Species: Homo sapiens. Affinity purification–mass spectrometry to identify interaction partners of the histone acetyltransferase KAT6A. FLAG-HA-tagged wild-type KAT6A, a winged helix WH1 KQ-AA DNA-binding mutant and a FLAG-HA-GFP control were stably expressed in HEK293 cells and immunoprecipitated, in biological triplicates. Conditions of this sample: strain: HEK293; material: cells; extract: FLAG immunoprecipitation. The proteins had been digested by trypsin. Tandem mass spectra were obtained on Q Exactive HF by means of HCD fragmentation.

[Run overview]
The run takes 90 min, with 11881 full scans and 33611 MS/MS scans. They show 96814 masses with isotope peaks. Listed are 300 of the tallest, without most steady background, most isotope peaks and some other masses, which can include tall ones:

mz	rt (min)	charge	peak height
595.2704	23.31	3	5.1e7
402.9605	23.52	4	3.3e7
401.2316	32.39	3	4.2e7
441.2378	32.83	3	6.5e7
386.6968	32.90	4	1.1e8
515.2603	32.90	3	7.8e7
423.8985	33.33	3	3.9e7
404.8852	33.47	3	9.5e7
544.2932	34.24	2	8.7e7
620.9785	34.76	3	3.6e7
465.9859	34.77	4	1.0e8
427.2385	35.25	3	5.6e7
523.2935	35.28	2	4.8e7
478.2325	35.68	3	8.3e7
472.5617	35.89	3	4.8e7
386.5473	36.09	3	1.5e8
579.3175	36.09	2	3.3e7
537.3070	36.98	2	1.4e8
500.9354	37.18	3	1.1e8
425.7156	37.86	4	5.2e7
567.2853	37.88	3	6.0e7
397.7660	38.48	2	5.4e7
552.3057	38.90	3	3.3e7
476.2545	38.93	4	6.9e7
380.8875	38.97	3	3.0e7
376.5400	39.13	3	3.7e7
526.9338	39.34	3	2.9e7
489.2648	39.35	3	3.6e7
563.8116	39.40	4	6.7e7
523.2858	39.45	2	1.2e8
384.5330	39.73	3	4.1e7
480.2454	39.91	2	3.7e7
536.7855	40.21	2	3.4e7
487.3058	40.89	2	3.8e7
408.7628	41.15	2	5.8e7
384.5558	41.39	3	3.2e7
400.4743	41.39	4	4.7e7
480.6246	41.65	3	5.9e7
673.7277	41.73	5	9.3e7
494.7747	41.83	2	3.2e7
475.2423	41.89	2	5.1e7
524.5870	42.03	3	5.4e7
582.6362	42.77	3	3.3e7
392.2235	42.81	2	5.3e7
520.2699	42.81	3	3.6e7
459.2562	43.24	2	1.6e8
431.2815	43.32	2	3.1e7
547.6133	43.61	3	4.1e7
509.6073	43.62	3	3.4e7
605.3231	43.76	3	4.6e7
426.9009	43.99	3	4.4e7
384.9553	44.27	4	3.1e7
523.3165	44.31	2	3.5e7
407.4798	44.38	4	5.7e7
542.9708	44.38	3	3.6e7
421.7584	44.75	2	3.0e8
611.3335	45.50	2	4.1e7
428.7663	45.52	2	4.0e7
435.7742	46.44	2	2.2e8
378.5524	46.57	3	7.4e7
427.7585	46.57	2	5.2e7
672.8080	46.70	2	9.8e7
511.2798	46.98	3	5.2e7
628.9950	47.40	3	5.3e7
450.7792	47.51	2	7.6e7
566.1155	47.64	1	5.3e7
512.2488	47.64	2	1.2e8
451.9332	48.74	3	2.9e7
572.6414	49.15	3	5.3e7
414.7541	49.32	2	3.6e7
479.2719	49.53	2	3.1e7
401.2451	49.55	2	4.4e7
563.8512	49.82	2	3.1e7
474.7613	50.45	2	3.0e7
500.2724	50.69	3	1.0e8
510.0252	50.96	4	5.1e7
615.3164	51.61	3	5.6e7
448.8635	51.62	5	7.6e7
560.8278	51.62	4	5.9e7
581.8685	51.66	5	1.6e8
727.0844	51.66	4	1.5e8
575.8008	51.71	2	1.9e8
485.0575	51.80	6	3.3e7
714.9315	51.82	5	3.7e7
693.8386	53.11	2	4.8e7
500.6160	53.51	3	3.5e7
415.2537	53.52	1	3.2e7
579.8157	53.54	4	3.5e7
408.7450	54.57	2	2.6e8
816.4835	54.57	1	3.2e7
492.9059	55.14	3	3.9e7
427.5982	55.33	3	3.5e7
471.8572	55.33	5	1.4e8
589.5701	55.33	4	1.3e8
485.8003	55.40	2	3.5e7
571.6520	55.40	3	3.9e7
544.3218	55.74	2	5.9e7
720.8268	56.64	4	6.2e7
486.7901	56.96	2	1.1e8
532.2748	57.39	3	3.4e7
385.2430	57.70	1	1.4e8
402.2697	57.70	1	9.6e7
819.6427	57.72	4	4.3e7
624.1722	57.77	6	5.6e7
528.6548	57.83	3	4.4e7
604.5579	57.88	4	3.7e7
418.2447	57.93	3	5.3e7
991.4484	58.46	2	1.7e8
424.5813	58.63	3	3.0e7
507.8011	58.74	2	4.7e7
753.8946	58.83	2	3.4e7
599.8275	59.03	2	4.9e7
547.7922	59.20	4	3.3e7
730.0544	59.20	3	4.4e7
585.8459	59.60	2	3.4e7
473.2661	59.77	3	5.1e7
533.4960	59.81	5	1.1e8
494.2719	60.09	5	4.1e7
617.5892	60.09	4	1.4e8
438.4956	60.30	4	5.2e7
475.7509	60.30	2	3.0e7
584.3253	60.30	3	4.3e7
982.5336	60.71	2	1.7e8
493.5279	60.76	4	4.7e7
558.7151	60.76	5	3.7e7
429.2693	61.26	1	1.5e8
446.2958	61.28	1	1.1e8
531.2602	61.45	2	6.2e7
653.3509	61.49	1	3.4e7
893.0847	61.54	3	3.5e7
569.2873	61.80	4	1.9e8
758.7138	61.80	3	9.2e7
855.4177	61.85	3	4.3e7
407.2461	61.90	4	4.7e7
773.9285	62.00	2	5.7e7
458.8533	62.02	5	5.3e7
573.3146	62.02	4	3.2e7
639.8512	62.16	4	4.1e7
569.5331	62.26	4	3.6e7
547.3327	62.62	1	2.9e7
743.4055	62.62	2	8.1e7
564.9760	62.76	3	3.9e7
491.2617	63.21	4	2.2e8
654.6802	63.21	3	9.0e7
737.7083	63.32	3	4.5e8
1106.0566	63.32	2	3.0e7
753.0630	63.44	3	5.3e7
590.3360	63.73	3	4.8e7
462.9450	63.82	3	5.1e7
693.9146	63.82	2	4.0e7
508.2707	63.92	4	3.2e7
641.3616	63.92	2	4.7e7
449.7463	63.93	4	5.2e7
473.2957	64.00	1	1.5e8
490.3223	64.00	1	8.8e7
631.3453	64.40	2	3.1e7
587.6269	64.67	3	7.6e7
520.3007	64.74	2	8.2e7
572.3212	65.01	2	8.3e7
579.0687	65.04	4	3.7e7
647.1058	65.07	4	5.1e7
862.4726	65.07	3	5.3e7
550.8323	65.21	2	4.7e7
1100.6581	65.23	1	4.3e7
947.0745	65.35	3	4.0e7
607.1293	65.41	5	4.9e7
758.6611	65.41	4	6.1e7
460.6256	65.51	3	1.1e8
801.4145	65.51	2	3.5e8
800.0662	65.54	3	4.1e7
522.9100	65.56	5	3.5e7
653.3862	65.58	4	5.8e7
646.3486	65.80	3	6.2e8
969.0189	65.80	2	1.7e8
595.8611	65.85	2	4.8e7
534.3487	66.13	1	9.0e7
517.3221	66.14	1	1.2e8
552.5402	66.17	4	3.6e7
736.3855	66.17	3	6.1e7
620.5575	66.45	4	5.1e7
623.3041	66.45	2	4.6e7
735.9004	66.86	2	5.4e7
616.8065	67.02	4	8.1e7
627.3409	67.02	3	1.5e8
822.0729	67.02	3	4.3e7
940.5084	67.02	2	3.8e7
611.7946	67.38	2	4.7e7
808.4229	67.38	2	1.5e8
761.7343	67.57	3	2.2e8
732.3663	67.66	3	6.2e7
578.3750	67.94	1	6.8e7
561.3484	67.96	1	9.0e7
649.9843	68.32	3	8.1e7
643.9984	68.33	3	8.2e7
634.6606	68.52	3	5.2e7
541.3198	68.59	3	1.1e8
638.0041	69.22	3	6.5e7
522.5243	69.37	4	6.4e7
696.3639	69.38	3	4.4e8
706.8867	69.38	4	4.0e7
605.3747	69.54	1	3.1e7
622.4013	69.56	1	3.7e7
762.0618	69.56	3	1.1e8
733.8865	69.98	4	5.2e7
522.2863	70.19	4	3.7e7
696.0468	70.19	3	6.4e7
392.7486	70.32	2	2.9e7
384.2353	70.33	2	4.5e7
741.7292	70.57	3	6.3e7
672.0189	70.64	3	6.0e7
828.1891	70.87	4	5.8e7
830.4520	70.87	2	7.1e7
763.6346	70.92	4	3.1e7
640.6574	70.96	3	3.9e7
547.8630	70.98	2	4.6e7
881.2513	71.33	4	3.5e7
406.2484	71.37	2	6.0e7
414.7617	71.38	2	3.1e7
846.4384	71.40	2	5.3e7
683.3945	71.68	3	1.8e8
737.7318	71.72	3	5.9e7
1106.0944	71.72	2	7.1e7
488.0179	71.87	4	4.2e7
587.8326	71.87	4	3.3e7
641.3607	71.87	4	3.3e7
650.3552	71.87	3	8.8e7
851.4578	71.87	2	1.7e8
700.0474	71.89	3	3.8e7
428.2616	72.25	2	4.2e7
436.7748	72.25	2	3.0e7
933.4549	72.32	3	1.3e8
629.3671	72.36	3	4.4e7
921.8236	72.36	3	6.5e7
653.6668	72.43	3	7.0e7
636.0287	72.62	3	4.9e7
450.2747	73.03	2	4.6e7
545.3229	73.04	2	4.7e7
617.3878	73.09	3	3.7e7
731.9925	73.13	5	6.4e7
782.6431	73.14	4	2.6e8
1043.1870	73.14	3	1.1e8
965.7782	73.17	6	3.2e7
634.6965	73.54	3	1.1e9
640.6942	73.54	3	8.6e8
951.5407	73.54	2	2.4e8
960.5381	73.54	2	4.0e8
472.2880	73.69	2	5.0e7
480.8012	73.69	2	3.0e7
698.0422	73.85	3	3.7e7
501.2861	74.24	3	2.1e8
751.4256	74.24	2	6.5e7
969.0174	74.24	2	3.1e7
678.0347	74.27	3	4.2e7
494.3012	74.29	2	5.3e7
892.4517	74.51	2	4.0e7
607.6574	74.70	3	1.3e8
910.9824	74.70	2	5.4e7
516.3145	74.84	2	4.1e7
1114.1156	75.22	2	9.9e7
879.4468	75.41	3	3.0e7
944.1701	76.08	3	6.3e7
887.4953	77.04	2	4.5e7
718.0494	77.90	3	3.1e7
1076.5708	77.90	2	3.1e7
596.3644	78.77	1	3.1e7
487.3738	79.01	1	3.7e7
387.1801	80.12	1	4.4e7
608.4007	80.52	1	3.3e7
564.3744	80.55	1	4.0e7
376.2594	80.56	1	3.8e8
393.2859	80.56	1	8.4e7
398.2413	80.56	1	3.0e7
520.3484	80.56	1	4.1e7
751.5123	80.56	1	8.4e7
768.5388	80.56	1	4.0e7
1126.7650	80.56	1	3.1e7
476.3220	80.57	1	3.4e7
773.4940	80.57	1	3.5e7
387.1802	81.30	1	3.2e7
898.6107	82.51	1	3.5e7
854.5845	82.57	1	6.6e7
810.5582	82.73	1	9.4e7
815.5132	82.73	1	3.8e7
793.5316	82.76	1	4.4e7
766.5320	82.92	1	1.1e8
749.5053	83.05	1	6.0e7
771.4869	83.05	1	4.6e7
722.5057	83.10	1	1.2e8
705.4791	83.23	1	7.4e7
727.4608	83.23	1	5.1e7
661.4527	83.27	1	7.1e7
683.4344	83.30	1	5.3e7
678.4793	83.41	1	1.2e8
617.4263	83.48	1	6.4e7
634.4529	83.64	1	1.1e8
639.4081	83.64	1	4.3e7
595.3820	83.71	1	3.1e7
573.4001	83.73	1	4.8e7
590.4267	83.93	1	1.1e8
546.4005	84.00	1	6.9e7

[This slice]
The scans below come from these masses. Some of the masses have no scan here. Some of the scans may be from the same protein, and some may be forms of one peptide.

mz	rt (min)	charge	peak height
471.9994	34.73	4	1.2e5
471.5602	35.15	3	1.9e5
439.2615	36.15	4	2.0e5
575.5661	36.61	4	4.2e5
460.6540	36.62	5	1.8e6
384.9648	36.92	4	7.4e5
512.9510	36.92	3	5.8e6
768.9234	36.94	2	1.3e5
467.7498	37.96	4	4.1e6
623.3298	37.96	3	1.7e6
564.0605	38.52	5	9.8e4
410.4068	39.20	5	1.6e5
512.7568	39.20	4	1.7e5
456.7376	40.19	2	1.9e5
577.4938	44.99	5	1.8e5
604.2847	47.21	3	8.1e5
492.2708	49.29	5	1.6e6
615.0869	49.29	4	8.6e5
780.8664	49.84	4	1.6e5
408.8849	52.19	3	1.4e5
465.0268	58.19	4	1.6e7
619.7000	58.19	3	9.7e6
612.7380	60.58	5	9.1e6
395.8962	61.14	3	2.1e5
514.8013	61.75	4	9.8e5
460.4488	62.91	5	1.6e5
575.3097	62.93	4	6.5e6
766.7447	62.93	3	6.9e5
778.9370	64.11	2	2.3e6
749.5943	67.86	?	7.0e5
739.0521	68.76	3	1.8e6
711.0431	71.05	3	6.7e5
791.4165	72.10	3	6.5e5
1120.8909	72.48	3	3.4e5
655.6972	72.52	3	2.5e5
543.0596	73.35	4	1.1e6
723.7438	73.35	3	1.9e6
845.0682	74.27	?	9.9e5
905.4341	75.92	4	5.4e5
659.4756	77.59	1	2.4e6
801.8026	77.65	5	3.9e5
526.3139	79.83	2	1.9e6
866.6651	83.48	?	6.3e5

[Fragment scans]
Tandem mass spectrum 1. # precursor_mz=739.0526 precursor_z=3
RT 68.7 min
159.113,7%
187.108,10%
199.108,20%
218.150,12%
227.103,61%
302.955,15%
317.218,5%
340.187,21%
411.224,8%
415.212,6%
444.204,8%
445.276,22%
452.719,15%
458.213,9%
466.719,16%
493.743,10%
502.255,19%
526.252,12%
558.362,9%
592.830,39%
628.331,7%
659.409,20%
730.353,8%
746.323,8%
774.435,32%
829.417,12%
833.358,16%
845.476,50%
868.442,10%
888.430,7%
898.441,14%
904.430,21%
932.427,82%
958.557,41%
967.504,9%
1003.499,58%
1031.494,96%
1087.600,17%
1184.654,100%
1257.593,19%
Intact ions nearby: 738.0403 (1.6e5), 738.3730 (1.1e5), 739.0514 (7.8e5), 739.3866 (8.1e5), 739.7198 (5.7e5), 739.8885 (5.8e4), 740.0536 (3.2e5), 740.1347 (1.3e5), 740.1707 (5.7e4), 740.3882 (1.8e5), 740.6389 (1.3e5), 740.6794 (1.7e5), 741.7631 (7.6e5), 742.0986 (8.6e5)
Annotated peaks:
159.113  y3++
187.108  b2+
199.108  internal PE-CO
218.150  y2+
227.103  internal PE
317.218  y3+
340.187  internal PEI
411.224  internal PEIA
415.212  b8++
445.276  y5+
466.719  b9++
526.252  internal PEIAD
558.362  y6+
592.830  y12++
659.409  y7+
774.435  y8+
829.417  b8+
845.476  y9+
904.430  a9+
932.427  b9+
958.557  y10+
1003.499  a10+
1031.494  b10+
1087.600  y11+
1184.654  y12+
1257.593  b12+
Peptide matches:
1) VSSGRDLNCVPEIADTLGAVAK: confident
Protein: Protein arginine N-methyltransferase 5 (PRMT5, O14744)

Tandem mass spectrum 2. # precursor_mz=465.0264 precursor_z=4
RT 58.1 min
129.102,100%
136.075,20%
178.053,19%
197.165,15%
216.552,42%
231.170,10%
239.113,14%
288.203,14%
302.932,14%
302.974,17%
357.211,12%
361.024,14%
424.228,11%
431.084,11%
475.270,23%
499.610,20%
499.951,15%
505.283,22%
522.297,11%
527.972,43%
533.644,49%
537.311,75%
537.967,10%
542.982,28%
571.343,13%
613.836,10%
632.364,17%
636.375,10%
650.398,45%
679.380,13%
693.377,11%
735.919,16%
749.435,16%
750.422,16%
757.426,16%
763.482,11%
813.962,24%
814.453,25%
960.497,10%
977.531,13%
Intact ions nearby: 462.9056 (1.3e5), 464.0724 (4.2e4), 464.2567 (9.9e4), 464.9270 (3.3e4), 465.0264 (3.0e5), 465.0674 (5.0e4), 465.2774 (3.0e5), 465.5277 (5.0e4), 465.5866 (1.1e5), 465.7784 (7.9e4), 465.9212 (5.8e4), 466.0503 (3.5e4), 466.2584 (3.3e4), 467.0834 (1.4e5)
Annotated peaks:
136.075  immonium Y
231.170  y2+
357.211  b3+
505.283  b13+++
542.982  b14+++
757.426  b13++
813.962  b14++
960.497  b8-NH3+
977.531  b8+
Peptide matches:
1) KIDKYTEVLKTHGLLV: probable
Protein: Large ribosomal subunit protein uL13 (RPL13A, P40429)

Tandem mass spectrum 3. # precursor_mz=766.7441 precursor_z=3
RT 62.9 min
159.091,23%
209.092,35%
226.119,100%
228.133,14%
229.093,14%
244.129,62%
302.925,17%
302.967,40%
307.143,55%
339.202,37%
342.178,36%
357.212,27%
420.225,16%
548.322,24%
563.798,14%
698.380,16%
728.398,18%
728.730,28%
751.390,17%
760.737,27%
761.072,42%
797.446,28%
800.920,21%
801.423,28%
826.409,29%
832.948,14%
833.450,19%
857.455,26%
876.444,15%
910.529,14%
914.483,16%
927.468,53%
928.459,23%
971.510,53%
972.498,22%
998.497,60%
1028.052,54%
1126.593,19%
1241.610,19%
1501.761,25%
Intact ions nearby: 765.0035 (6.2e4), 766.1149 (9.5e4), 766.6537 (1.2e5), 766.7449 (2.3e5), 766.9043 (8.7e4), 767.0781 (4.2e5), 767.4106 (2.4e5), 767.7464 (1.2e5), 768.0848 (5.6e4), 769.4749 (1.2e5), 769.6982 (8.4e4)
Annotated peaks:
226.119  b2-H2O+
228.133  internal LN
229.093  internal NN
244.129  b2+
307.143  y2+
339.202  b3-H2O+
342.178  internal LNN
357.212  b3+
420.225  y3+
548.322  y4+
563.798  y9++
698.380  b6+
728.398  b13-NH3++
751.390  y12++
760.737  parent-H2O+++
761.072  parent-NH3+++
797.446  b7+
800.920  y13++
801.423  y13++ 13C
826.409  y6+
857.455  y14++
910.529  b8+
914.483  y15++
927.468  y7+
971.510  y16++
998.497  y8+
1028.052  y17++
1126.593  y9+
1241.610  y10+
1501.761  y12+
Peptide matches:
1) DKLNNLVLFDKATYDKLC(cam)K: confident
Protein: Small ribosomal subunit protein eS25 (RPS25, P62851)

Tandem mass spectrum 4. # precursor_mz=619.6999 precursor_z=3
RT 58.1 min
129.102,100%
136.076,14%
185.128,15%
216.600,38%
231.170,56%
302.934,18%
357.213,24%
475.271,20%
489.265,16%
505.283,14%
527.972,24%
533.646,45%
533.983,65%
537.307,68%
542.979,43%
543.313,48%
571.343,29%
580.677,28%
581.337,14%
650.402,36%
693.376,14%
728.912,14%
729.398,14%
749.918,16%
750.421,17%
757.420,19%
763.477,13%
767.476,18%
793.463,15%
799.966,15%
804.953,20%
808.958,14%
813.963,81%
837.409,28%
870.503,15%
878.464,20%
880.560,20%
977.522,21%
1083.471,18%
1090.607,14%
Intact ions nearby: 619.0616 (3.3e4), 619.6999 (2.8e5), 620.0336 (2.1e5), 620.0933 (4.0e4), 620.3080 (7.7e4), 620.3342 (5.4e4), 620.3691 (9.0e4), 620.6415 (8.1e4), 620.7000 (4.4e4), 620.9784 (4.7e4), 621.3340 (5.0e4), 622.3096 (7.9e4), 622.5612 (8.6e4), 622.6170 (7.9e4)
Same neutral mass as scan 2, at another charge and at about the same time. Recurring here: scan 2's b3+, b8+, b13++, b14++ and y2+.
Annotated peaks:
136.076  immonium Y
231.170  y2+
357.213  b3+
489.265  b8++
728.912  b12++
757.420  b13++
767.476  y7+
804.953  b14-H2O++
813.963  b14++
870.503  b15++
878.464  b7+
880.560  y8+
977.522  b8+
1090.607  b9+
Peptide matches:
1) KIDKYTEVLKTHGLLV: confident
Protein: Large ribosomal subunit protein uL13 (RPL13A, P40429)

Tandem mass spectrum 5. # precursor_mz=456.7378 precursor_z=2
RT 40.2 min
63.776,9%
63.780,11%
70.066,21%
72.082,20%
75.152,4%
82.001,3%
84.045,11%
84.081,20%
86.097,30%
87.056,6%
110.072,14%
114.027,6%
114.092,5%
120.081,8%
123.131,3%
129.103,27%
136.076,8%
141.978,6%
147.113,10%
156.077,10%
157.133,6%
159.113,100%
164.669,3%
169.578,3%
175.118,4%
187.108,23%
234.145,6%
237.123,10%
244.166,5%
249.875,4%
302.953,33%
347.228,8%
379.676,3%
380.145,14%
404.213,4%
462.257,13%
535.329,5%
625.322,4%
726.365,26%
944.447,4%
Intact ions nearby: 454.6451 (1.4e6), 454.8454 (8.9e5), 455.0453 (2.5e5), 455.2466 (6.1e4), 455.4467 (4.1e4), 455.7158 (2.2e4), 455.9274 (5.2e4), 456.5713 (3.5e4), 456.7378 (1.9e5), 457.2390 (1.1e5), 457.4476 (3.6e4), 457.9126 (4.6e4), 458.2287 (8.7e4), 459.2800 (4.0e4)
Annotated peaks:
72.082  immonium V
84.081  immonium K-NH3
86.097  immonium L/I
129.103  y1-H2O+
136.076  immonium Y
147.113  y1+
159.113  a2+
187.108  b2+
234.145  y2+
347.228  y3+
380.145  internal TYD
404.213  y7-H2O++
462.257  y4+
625.322  y5+
726.365  y6+
Peptide matches:
1) SVTYDLSK: confident
Protein: Zinc finger CCHC domain-containing protein 8 (ZCCHC8, Q6NZY4)

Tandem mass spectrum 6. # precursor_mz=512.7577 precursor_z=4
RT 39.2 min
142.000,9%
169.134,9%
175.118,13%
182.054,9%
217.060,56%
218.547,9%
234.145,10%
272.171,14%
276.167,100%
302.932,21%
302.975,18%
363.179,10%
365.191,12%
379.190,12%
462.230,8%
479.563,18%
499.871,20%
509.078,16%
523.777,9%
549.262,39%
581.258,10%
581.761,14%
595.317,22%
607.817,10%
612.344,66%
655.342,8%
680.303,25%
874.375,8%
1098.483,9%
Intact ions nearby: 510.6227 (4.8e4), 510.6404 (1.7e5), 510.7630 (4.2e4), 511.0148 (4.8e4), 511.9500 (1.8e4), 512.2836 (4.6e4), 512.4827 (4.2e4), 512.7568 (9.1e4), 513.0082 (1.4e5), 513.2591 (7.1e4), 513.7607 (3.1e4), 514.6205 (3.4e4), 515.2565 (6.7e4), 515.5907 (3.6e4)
Annotated peaks:
175.118  y1+
276.167  y2+
363.179  internal PGAH
462.230  y4+
479.563  y14+++
549.262  y5+
595.317  b5-NH3+
607.817  b12-NH3++
612.344  b5+
680.303  y6+
874.375  y8+
Peptide matches:
1) QIVRDPGAHSLGHMSADTR: probable
Protein: Transcription factor 20 (TCF20, Q9UGU0)

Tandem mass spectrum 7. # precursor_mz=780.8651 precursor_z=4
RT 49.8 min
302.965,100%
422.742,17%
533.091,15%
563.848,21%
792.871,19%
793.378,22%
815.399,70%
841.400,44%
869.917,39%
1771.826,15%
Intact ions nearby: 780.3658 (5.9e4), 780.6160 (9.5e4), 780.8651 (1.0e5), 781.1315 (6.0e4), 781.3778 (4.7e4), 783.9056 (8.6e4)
Annotated peaks:
792.871  y15++
793.378  y15++ 13C
815.399  y8+
841.400  y16++
869.917  y17++
Peptide matches:
1) SPLKNDKDGMMYGPPVGTYHDPSAQEAGR selected as M+2: possible
Protein: Transcription factor 20 (TCF20, Q9UGU0), if the peptide is right

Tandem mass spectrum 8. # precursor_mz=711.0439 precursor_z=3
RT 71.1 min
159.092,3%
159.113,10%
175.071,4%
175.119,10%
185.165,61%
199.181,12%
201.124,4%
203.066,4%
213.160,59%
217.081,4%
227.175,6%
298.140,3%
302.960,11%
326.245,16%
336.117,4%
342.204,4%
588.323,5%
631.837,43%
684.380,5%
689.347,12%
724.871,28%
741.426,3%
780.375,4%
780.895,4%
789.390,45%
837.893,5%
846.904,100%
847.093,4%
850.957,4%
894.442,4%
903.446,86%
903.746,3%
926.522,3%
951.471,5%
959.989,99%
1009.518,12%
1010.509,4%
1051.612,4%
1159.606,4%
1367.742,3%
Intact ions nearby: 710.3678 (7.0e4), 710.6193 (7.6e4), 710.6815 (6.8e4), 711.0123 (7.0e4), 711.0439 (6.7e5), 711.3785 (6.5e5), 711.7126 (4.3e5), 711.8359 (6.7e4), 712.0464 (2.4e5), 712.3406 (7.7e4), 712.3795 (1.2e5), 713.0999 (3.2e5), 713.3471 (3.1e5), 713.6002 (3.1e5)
Annotated peaks:
175.071  internal DS-CO
175.119  y1+
185.165  a2+
199.181  internal IL-CO
203.066  internal DS
213.160  b2+
227.175  internal IL
326.245  b3+
342.204  internal ILD
588.323  y11++
631.837  y12++
689.347  y13++
724.871  y14++
789.390  y15++
837.893  y16-H2O++
846.904  y16++
894.442  y17-H2O++
903.446  y17++
926.522  y9-NH3+
951.471  y18-NH3++
959.989  y18++
1009.518  y19++
Peptide matches:
1) IVILDEADSMTSAAQAALRR: confident
Protein: Replication factor C subunit 4 (RFC4, P35249)

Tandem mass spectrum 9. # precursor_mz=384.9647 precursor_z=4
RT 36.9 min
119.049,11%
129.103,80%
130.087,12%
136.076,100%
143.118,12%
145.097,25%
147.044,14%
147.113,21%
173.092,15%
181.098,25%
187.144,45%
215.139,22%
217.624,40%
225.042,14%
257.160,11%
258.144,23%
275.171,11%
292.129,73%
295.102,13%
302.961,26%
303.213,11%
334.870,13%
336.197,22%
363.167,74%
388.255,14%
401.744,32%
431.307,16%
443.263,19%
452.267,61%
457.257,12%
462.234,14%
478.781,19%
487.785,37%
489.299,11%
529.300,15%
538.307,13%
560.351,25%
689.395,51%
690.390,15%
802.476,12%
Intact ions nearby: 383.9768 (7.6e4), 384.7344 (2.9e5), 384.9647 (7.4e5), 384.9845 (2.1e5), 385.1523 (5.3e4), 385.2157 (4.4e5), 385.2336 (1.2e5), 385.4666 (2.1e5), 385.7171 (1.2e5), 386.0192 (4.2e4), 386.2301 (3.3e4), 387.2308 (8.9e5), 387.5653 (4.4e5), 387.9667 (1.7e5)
Annotated peaks:
129.103  y1-H2O+
130.087  y1-NH3+
136.076  immonium Y
145.097  internal TA-CO
147.113  y1+
173.092  internal TA
187.144  internal TL-CO
215.139  internal TL
258.144  internal EK
292.129  b2+
303.213  y2+
336.197  y5-H2O++
363.167  b3+
401.744  y6++
431.307  y3+
443.263  y7-H2O++
452.267  y7++
462.234  b4+
478.781  y8-H2O++
487.785  y8++
529.300  y9-H2O++
538.307  y9++
560.351  y4+
689.395  y5+
802.476  y6+
Peptide matches:
1) YQAVTATLEEKRK: confident
Protein: Large ribosomal subunit protein uL13 (RPL13A, P40429) (or a close relative)

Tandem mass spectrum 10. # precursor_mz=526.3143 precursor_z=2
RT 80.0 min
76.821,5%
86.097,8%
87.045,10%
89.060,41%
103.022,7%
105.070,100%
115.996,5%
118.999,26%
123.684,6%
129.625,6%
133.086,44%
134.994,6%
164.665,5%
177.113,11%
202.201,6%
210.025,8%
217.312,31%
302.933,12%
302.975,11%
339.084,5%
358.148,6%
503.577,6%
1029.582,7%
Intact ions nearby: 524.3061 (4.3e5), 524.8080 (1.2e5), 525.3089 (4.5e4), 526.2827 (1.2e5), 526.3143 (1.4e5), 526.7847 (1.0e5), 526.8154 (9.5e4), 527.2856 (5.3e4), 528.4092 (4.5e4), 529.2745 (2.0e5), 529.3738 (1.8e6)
Annotated peaks: none made
Peptide matches: unknown

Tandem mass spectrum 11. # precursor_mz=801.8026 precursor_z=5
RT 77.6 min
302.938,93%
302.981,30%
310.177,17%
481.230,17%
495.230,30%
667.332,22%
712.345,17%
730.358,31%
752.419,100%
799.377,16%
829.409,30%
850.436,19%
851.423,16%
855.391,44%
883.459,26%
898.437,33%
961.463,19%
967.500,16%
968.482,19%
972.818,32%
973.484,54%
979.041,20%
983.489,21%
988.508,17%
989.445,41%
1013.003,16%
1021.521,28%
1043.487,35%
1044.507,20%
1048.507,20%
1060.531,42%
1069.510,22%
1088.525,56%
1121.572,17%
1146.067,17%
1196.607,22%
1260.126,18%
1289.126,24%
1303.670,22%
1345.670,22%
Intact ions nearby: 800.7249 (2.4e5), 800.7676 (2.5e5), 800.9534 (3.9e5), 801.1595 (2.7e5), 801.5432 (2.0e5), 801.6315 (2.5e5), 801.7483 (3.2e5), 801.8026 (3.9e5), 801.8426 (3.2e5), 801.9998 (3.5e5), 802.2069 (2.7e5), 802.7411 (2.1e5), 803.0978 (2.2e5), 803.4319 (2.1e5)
Annotated peaks:
495.230  b9++
752.419  y6+
829.409  b8+
883.459  y7+
972.818  y26+++
989.445  b9+
1043.487  y8+
1060.531  y18++
1088.525  b10+
1289.126  y23++
1345.670  y24++
Peptide matches:
1) VSSGRDLNC(cam)VPEIADTLGAVAKQGFDFLC(cam)MPVFHPR selected as M+1: probable
Protein: Protein arginine N-methyltransferase 5 (PRMT5, O14744)

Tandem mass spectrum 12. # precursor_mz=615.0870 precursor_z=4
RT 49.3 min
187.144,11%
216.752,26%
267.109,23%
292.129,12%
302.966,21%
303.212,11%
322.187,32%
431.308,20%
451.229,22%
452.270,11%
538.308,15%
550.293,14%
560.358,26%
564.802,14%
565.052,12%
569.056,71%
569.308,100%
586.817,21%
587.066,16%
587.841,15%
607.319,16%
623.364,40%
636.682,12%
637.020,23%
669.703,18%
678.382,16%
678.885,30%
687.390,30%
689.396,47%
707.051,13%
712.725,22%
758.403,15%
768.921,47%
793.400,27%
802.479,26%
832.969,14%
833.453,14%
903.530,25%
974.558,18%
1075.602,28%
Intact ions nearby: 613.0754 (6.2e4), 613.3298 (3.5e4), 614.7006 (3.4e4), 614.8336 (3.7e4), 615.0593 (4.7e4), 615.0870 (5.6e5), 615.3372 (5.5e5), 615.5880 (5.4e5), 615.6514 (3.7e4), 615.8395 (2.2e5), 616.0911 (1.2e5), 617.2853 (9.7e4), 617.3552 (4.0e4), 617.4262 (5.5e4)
Compared with scan 9, this peptide measures about 920.49 Da heavier. Recurring here: scan 9's y2+, y3+, y4+, y5+, y6+, y7++ and y9++.
Annotated peaks:
267.109  internal HE
292.129  internal YQ
303.212  y2+
322.187  b3+
431.308  y3+
451.229  b4+
452.270  y7++
538.308  y9++
550.293  b5+
560.358  y4+
569.056  y19++++
569.308  y19++++ 13C
586.817  y20++++
587.066  y20++++ 13C
587.841  y10++
607.319  b6+
623.364  y11++
636.682  y16+++
637.020  y16+++ 13C
669.703  y17+++
678.382  y12-H2O++
678.885  y12-NH3++
687.390  y12++
689.396  y5+
712.725  y18+++
758.403  y19+++
768.921  y13++
793.400  b7+
802.479  y6+
832.969  y14++
903.530  y7+
974.558  y8+
1075.602  y9+
Peptide matches:
1) LAHEVGWKYQAVTATLEEKRK: confident
Protein: Large ribosomal subunit protein uL13 (RPL13A, P40429)

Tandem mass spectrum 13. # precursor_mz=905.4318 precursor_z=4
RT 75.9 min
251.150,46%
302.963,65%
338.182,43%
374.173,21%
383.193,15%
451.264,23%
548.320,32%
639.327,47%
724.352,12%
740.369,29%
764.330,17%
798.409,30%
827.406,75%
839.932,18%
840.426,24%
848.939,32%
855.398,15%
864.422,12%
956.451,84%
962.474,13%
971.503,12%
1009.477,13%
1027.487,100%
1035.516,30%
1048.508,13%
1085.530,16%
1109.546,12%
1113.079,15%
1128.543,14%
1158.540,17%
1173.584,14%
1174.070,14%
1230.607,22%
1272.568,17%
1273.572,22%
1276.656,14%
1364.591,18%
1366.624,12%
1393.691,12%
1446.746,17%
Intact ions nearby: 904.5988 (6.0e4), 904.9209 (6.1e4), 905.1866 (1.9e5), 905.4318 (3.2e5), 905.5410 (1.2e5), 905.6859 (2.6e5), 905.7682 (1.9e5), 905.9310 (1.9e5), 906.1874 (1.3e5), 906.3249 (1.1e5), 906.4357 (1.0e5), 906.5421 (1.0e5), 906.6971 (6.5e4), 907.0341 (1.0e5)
Annotated peaks:
251.150  b2+
338.182  b3+
374.173  internal PFE
451.264  y3+
548.320  b5+
639.327  y5+
740.369  y6+
798.409  b15++
827.406  y7+
839.932  b16-H2O++
840.426  b16-NH3++
848.939  b16++
864.422  b23+++
956.451  y8+
962.474  b18-NH3++
1009.477  y9-H2O+
1027.487  y9+
1035.516  b19++
1158.540  y10+
1173.584  b21++
1230.607  b22++
1272.568  y11+
1273.572  y11+ 13C
Peptide matches:
1) IHSPIPDMSKFATGITPFEFENMAESTGMYLR selected as M+1: probable
Protein: Zinc finger CCHC domain-containing protein 8 (ZCCHC8, Q6NZY4)

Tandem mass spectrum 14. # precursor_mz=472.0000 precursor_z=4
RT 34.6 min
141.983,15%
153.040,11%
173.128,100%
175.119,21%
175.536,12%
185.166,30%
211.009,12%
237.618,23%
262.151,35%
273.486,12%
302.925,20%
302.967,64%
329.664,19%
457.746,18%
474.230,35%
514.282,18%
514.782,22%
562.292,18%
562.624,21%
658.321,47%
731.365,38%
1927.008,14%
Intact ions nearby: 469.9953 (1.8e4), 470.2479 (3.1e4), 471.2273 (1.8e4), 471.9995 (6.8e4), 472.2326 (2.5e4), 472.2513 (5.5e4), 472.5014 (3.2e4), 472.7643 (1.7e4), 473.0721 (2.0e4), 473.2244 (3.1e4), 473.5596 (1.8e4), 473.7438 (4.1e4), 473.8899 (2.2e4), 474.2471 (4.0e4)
Annotated peaks:
173.128  a2+
175.119  y1+
237.618  y4++
262.151  y2+
329.664  y6++
474.230  y4+
562.292  y15+++
562.624  y15+++ 13C
658.321  y6+
Peptide matches:
1) SIPKRDSSKDLPSPDSR: probable
Protein: Transcription factor 20 (TCF20, Q9UGU0)

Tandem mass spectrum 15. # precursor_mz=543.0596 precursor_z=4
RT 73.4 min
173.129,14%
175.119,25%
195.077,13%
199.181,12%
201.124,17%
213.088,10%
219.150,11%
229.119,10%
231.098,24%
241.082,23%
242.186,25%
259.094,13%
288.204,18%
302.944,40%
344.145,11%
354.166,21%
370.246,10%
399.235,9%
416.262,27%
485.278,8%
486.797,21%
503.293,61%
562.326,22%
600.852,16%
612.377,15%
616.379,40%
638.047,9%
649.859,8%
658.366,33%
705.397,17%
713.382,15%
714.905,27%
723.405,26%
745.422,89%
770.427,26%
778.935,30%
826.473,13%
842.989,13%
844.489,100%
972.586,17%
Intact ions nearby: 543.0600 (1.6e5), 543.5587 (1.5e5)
Annotated peaks:
173.129  internal LS-CO
175.119  y1+
201.124  internal LS
229.119  internal LD
231.098  a2+
241.082  b2-H2O+
242.186  internal LK
259.094  b2+
288.204  y2+
344.145  internal LDD
354.166  b3-H2O+
370.246  internal LKQ
399.235  y3-NH3+
416.262  y3+
485.278  y4-H2O+
486.797  y8++
503.293  y4+
562.326  y14+++
600.852  y10++
616.379  y5+
649.859  y11-NH3++
658.366  y11++
714.905  y12++
723.405  b6-H2O+
745.422  y6+
770.427  y13-NH3++
778.935  y13++
826.473  y7-H2O+
842.989  y14++
844.489  y7+
972.586  y8+
Peptide matches:
1) EELLKQLDDLKVELSQLR: confident
Protein: Large ribosomal subunit protein uL29 (RPL35, P42766)

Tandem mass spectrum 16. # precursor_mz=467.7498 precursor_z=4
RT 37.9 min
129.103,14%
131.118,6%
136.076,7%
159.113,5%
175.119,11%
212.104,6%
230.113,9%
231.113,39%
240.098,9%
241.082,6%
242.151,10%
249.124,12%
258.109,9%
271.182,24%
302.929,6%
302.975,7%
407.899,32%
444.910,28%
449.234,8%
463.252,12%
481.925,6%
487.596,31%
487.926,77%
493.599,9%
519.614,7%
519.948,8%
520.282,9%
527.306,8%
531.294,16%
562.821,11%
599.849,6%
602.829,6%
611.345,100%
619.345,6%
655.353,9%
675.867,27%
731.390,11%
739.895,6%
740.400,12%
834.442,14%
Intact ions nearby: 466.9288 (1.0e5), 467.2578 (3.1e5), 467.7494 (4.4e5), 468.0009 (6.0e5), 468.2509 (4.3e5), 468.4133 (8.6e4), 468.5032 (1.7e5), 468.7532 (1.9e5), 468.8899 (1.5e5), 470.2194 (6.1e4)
Annotated peaks:
175.119  y1+
212.104  internal QT-H2O
230.113  internal QT
240.098  internal QE-H2O
242.151  internal IQ
249.124  a2+
258.109  internal QE
407.899  y11+++
463.252  y8++
493.599  y13+++
531.294  y14+++
562.821  y10++
602.829  y11-NH3++
611.345  y11++
655.353  y6+
675.867  y12++
739.895  y13++
Peptide matches:
1) EFIQEPAKNRPGPQTR: confident
Protein: Protein arginine N-methyltransferase 5 (PRMT5, O14744)

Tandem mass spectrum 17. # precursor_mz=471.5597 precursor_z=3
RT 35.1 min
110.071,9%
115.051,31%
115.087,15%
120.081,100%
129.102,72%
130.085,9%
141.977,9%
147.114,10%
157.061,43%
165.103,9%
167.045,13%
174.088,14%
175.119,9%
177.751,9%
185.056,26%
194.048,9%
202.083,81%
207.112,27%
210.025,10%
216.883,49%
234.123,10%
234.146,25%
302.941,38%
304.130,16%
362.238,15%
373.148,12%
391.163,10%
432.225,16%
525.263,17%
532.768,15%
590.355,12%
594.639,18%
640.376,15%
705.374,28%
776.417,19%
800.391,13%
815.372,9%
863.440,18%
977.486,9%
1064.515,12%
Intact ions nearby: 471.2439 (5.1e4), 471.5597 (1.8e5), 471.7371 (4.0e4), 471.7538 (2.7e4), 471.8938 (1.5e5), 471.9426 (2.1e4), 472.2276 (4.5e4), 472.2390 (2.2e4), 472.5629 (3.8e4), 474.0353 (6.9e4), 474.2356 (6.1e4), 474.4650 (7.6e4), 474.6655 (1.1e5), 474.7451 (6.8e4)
Annotated peaks:
120.081  immonium F
129.102  y1-H2O+
130.085  y1-NH3+
147.114  y1+
174.088  a2+
185.056  b2-NH3+
202.083  b2+
234.146  y2+
362.238  y3+
432.225  y8++
532.768  y10++
590.355  y5+
705.374  y6+
776.417  y7+
863.440  y8+
977.486  y9+
1064.515  y10+
Peptide matches:
1) SNFSNSADDIKSK: confident
Protein: Chromobox protein homolog 5 (CBX5, P45973)

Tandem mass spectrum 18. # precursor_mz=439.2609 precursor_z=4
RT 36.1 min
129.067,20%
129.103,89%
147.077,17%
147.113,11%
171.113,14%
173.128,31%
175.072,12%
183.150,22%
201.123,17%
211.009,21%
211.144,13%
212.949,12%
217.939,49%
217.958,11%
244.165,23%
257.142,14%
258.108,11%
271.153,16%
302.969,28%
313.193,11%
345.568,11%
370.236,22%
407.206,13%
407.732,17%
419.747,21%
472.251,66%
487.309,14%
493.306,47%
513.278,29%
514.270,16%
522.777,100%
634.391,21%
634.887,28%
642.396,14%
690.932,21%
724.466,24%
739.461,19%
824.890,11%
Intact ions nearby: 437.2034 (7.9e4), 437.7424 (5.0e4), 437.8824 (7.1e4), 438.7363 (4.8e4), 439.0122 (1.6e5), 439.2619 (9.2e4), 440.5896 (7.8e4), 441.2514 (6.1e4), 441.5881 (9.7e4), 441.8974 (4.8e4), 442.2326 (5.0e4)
Annotated peaks: none made
Peptide matches: none found

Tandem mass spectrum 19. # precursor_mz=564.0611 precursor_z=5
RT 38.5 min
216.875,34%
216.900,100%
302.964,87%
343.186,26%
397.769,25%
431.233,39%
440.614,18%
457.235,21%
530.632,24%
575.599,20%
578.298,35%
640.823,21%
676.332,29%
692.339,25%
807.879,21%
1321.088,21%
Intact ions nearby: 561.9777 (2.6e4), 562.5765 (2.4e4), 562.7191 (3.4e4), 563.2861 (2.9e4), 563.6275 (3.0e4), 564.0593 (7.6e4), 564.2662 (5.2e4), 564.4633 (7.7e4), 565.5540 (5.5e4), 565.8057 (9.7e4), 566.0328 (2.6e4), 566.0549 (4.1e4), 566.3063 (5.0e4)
Annotated peaks:
431.233  y3+
578.298  y4+
640.823  b10++
676.332  b11++
692.339  y5+
Peptide matches:
1) ISEKRKEYMDAC(cam)GEANNQNFQQR: possible
Protein: Zinc finger CCHC domain-containing protein 8 (ZCCHC8, Q6NZY4), if the peptide is right

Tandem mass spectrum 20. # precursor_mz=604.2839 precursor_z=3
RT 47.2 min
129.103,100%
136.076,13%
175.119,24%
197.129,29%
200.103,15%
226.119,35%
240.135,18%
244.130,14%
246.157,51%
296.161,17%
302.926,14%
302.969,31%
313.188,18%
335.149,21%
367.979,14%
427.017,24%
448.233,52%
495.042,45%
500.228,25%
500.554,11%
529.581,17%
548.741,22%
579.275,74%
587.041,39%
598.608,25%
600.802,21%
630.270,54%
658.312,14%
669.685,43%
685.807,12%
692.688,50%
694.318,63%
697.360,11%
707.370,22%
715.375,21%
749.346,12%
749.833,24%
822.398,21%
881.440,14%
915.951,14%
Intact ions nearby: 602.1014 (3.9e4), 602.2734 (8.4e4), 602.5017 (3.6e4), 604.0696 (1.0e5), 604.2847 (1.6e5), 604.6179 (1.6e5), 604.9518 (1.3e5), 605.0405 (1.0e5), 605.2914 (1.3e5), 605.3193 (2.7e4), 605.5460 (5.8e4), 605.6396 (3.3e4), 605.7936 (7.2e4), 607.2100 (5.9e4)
Annotated peaks:
136.076  immonium Y
175.119  y1+
197.129  a2+
200.103  internal AQ
244.130  internal DK
296.161  b3+
313.188  internal LAQ
335.149  y2+
448.233  y3+
529.581  y12+++
548.741  y8++
579.275  y4+
598.608  parent-NH3+++
630.270  y9++
685.807  y10-NH3++
694.318  y10++
707.370  y5+
715.375  b6+
749.346  y11-H2O++
749.833  y11-NH3++
822.398  y6+
Peptide matches:
1) (pyro)-QLAQKYNC(cam)DKMIC(cam)R: confident
Protein: Ubiquitin-ribosomal protein eL40 fusion protein (UBA52, P62987)

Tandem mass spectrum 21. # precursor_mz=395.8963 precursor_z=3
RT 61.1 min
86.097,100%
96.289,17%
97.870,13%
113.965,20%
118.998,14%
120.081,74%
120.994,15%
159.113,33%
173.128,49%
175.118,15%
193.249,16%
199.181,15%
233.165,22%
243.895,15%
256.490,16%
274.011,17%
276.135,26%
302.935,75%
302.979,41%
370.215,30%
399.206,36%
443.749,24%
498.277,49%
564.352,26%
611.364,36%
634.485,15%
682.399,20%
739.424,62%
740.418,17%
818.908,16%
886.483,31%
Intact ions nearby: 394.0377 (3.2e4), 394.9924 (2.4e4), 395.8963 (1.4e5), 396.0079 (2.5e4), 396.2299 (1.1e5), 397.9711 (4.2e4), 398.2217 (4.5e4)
Annotated peaks:
86.097  immonium L/I
120.081  immonium F
159.113  a2+
175.118  y1+
276.135  internal FGA
370.215  y7++
399.206  y3+
443.749  y8++
498.277  y4+
611.364  y5+
682.399  y6+
739.424  y7+
886.483  y8+
Peptide matches:
1) VSLFGALVHSR: confident
Protein: Gamma-tubulin complex component 6 (TUBGCP6, Q96RT7)

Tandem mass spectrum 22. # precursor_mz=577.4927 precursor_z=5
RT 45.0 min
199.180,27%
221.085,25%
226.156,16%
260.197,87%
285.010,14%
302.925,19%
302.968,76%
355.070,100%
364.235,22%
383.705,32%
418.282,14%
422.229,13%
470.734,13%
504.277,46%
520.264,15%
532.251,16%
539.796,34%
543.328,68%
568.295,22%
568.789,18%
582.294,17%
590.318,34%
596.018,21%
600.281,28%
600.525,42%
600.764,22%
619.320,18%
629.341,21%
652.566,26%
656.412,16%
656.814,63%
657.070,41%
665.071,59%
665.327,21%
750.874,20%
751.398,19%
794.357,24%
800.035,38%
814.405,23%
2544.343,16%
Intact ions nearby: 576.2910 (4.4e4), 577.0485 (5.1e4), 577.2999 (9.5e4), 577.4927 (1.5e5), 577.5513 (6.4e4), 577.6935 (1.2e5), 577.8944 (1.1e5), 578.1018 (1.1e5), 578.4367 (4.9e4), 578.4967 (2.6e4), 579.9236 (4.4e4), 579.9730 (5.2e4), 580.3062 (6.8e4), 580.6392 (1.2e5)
Annotated peaks:
199.180  a2+
260.197  y2+
364.235  b3+
568.295  y10++
590.318  y5+
814.405  y7+
Peptide matches:
1) LLHSSKEGADKAFNSYAHLSHSQDIK: possible
Protein: Transcription factor 20 (TCF20, Q9UGU0), if the peptide is right

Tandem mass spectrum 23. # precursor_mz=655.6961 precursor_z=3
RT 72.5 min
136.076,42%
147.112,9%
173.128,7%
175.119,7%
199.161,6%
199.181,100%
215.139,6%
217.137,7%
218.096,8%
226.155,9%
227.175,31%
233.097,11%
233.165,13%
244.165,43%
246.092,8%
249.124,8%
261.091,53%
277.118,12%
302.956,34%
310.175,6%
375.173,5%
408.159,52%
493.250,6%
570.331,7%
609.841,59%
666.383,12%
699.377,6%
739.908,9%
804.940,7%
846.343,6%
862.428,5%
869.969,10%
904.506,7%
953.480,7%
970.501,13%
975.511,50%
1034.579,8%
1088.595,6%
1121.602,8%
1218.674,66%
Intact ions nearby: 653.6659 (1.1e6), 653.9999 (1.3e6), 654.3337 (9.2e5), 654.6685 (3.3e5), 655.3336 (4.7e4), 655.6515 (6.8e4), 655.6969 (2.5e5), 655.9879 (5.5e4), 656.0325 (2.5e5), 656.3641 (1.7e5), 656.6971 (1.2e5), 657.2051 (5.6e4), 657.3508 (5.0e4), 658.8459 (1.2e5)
Annotated peaks:
136.076  immonium Y
147.112  y1+
199.181  a2+
226.155  y2-H2O+
227.175  b2+
233.097  internal ME-CO
244.165  y2+
249.124  internal EF-CO
261.091  internal ME
277.118  internal EF
408.159  internal MEF
609.841  y11++
666.383  y12++
739.908  y13++
869.969  y15++
970.501  b9-H2O+
1034.579  y9+
1218.674  y11+
Peptide matches:
1) LIMEFLPSGSLKEYLPK: confident
Protein: Tyrosine-protein kinase JAK1 (JAK1, P23458)

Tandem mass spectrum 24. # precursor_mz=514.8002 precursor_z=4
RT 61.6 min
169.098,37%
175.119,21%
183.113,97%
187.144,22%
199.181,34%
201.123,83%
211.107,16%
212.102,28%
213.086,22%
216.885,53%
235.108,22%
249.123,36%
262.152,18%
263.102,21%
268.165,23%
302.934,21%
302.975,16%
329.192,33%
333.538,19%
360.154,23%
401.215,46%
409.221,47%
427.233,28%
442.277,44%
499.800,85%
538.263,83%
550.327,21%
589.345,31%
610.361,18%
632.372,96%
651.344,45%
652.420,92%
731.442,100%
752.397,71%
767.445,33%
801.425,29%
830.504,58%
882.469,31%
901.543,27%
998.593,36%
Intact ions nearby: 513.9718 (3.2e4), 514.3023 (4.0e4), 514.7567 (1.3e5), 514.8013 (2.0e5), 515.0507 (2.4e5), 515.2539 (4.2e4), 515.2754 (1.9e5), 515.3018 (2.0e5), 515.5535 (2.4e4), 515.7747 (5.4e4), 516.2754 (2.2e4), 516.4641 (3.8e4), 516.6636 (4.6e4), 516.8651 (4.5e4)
Annotated peaks:
201.123  a2+
211.107  b2-H2O+
268.165  internal PAV
333.538  y9+++
442.277  y8-H2O++
499.800  y9++
550.327  y10++
632.372  y5+
731.442  y6+
830.504  y7+
901.543  y8+
998.593  y9+
Peptide matches:
1) EVPNYKLITPAVVSERLK: probable
Protein: Small ribosomal subunit protein eS25 (RPS25, P62851)

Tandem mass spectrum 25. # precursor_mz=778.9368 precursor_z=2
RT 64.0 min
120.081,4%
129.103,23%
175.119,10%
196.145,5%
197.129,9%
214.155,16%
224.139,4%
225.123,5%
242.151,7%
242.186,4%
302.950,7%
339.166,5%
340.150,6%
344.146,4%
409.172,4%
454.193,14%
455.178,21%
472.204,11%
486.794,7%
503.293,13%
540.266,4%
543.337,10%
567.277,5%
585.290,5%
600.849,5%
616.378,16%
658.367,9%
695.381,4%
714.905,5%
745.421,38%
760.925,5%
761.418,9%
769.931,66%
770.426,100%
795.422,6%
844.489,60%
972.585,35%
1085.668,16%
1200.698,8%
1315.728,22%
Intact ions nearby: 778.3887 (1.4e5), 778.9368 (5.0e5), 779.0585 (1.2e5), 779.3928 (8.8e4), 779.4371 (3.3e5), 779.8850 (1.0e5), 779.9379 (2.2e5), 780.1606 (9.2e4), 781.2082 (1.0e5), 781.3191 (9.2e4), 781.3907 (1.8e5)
Compared with scan 15, this peptide measures about 612.35 Da lighter. The peaks in common include that scan's y5+, y6+, y7+, y8+, y8++, y10++, y11++ and y12++.
Annotated peaks:
175.119  y1+
214.155  a2+
224.139  b2-H2O+
225.123  b2-NH3+
242.151  b2+
242.186  internal LK
339.166  b3-H2O+
340.150  b3-NH3+
344.146  internal LDD
454.193  b4-H2O+
455.178  b4-NH3+
472.204  b4+
486.794  y8++
503.293  y4+
543.337  y9++
567.277  b5-H2O+
585.290  b5+
600.849  y10++
616.378  y5+
658.367  y11++
714.905  y12++
745.421  y6+
769.931  parent-H2O++
770.426  parent-NH3++
795.422  b7-NH3+
844.489  y7+
972.585  y8+
1085.668  y9+
1200.698  y10+
1315.728  y11+
Peptide matches:
1) QLDDLKVELSQLR: confident
Protein: Large ribosomal subunit protein uL29 (RPL35, P42766)

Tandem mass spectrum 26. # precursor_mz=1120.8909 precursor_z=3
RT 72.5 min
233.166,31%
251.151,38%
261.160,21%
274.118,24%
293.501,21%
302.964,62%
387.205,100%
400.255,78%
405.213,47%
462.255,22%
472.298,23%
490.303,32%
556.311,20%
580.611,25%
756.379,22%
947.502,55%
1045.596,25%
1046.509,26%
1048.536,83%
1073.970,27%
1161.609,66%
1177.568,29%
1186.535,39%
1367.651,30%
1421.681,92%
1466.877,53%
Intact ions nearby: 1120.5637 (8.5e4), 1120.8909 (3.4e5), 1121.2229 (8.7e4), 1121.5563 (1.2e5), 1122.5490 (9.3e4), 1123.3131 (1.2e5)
Annotated peaks:
233.166  a2+
261.160  b2+
387.205  b4-H2O+
400.255  y4+
405.213  b4+
947.502  y9+
1048.536  y10+
1161.609  y11+
1421.681  y25++
Peptide matches:
1) IFGSIPMQAC(cam)QQKDVFANYLTSNFQAPGVK selected as M+1: possible
Protein: Zinc finger CCHC domain-containing protein 8 (ZCCHC8, Q6NZY4), if the peptide is right

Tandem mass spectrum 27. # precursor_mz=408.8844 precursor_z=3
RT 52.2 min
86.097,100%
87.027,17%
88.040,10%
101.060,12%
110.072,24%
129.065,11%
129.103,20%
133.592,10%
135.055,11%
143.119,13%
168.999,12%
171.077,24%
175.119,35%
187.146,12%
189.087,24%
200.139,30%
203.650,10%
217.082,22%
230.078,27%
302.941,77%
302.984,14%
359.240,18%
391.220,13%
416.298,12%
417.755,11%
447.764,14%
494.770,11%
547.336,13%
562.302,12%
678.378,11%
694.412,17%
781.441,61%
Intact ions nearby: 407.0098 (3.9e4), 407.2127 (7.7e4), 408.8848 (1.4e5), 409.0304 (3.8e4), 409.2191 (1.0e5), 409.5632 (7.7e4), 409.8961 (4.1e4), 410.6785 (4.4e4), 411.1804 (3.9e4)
Annotated peaks:
86.097  immonium L/I
88.040  immonium D
175.119  y1+
189.087  a2+
200.139  y3-NH3++
217.082  b2+
230.078  internal DN
391.220  y6++
416.298  y3+
447.764  y7++
547.336  y4+
562.302  y9++
694.412  y5+
781.441  y6+
Peptide matches:
1) TDNISFMLKR: confident
Protein: Tyrosine-protein kinase JAK1 (JAK1, P23458)

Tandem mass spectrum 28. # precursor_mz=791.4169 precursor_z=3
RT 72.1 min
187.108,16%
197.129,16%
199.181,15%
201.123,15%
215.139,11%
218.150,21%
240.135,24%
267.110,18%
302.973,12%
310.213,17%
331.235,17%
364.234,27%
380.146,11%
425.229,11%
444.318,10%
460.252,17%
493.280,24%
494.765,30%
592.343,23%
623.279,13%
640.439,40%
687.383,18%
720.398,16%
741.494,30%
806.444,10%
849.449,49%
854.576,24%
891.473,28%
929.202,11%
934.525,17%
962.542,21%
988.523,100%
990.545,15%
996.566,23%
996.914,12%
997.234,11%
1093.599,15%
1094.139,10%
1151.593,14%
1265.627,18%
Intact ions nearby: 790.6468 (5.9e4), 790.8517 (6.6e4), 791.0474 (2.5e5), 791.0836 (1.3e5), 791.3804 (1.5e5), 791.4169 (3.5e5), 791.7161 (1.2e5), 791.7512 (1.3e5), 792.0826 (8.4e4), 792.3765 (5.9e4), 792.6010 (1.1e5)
Annotated peaks:
187.108  b2+
380.146  internal TYD
460.252  y4+
494.765  y9++
687.383  y6+
891.473  y8+
988.523  y9+
1151.593  y10+
1265.627  y11+
Peptide matches:
1) SVTYDLSKLVNYPGFNISTPR selected as M+1: probable
Protein: Zinc finger CCHC domain-containing protein 8 (ZCCHC8, Q6NZY4)

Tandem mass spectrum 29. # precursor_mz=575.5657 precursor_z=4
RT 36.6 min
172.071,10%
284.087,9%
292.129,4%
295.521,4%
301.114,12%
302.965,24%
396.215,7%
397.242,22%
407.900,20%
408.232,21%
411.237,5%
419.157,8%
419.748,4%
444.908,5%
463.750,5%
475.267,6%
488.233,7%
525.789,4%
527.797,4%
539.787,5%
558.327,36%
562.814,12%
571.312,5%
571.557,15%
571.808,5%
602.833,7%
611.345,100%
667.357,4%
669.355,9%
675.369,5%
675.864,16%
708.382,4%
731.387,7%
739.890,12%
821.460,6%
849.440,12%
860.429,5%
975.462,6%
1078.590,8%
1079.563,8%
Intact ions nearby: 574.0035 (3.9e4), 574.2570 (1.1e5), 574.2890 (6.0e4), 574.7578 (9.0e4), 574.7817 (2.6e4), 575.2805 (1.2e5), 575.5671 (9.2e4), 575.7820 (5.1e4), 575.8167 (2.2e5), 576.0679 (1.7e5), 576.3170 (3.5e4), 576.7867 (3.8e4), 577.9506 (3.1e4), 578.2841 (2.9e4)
Compared with scan 16, the neutral mass is about 431.26 Da heavier. The peaks in common include that scan's y10++, y11++, y11+++, y12++ and y13++.
Annotated peaks:
407.900  y11+++
408.232  internal RPGP
411.237  b6++
475.267  b7++
539.787  b8++
562.814  y10++
571.312  parent-NH3++++
602.833  y11-NH3++
611.345  y11++
667.357  y12-NH3++
675.369  b17+++
675.864  y12++
708.382  b5+
731.387  y13-NH3++
739.890  y13++
821.460  b6+
Peptide matches:
1) FKREFIQEPAKNRPGPQTR: probable
Protein: Protein arginine N-methyltransferase 5 (PRMT5, O14744)

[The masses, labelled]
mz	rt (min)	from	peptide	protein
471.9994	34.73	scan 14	SIPKRDSSKDLPSPDSR	TCF20
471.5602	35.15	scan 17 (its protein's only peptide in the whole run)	SNFSNSADDIKSK	CBX5 (rests on one peptide)
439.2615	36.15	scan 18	unassigned	-
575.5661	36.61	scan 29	FKREFIQEPAKNRPGPQTR	PRMT5
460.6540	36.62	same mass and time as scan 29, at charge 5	FKREFIQEPAKNRPGPQTR	PRMT5
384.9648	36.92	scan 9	YQAVTATLEEKRK	RPL13A (or a close relative)
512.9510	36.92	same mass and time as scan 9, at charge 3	YQAVTATLEEKRK	RPL13A (or a close relative)
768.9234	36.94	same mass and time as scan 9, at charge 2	YQAVTATLEEKRK	RPL13A (or a close relative)
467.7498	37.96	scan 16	EFIQEPAKNRPGPQTR	PRMT5
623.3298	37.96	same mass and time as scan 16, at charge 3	EFIQEPAKNRPGPQTR	PRMT5
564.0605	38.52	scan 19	ISEKRKEYMDAC(cam)GEANNQNFQQR (uncertain)	ZCCHC8, if the peptide is right
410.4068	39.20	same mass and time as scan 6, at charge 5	QIVRDPGAHSLGHMSADTR	TCF20
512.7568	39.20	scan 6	QIVRDPGAHSLGHMSADTR	TCF20
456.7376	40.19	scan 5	SVTYDLSK	ZCCHC8
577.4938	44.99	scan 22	LLHSSKEGADKAFNSYAHLSHSQDIK (uncertain)	TCF20, if the peptide is right
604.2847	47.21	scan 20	(pyro)-QLAQKYNC(cam)DKMIC(cam)R	UBA52
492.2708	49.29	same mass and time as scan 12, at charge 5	LAHEVGWKYQAVTATLEEKRK	RPL13A
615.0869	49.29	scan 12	LAHEVGWKYQAVTATLEEKRK	RPL13A
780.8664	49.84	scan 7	SPLKNDKDGMMYGPPVGTYHDPSAQEAGR selected as M+2 (uncertain)	TCF20, if the peptide is right
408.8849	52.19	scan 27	TDNISFMLKR	JAK1
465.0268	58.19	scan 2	KIDKYTEVLKTHGLLV	RPL13A
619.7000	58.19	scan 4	KIDKYTEVLKTHGLLV	RPL13A
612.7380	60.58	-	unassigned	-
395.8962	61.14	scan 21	VSLFGALVHSR	TUBGCP6
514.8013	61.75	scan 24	EVPNYKLITPAVVSERLK	RPS25
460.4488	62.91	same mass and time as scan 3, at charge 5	DKLNNLVLFDKATYDKLC(cam)K	RPS25
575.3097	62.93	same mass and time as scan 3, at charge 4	DKLNNLVLFDKATYDKLC(cam)K	RPS25
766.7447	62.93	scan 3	DKLNNLVLFDKATYDKLC(cam)K	RPS25
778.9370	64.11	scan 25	QLDDLKVELSQLR	RPL35
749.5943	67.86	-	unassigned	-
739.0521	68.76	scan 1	VSSGRDLNCVPEIADTLGAVAK	PRMT5
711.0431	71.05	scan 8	IVILDEADSMTSAAQAALRR	RFC4
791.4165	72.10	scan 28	SVTYDLSKLVNYPGFNISTPR selected as M+1	ZCCHC8
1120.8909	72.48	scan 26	IFGSIPMQAC(cam)QQKDVFANYLTSNFQAPGVK selected as M+1 (uncertain)	ZCCHC8, if the peptide is right
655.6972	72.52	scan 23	LIMEFLPSGSLKEYLPK	JAK1
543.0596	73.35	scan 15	EELLKQLDDLKVELSQLR	RPL35
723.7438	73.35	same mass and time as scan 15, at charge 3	EELLKQLDDLKVELSQLR	RPL35
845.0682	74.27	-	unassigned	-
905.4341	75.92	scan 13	IHSPIPDMSKFATGITPFEFENMAESTGMYLR selected as M+1	ZCCHC8
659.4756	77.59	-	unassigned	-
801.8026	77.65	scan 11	VSSGRDLNC(cam)VPEIADTLGAVAKQGFDFLC(cam)MPVFHPR selected as M+1	PRMT5
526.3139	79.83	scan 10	unassigned	-
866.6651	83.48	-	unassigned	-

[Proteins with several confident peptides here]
- Scans 1, 11, 16 and 29: 4 peptides of Protein arginine N-methyltransferase 5 (PRMT5, O14744). These scans cover residues 14-68 of its 637 residues.
- Scans 2, 4, 9 and 12: 3 peptides of Large ribosomal subunit protein uL13 (RPL13A, P40429). These scans cover residues 141-161 and 188-203 of its 203 residues. 1 of the peptides could also come from a close relative.
- Scans 3 and 24: 2 peptides of Small ribosomal subunit protein eS25 (RPS25, P62851). These scans cover residues 42-78 of its 125 residues.
- Scans 5, 13 and 28: 3 peptides of Zinc finger CCHC domain-containing protein 8 (ZCCHC8, Q6NZY4). These scans cover residues 356-376 and 656-687 of its 707 residues. Scans 19 and 26 may belong here too.
- Scans 6 and 14: 2 peptides of Transcription factor 20 (TCF20, Q9UGU0). These scans cover residues 875-893 and 1310-1326 of its 1960 residues. Scans 7 and 22 may belong here too.
- Scans 15 and 25: 2 peptides of Large ribosomal subunit protein uL29 (RPL35, P42766). These scans cover residues 15-32 of its 123 residues.
- Scans 23 and 27: 2 peptides of Tyrosine-protein kinase JAK1 (JAK1, P23458). These scans cover residues 533-542 and 954-970 of its 1154 residues.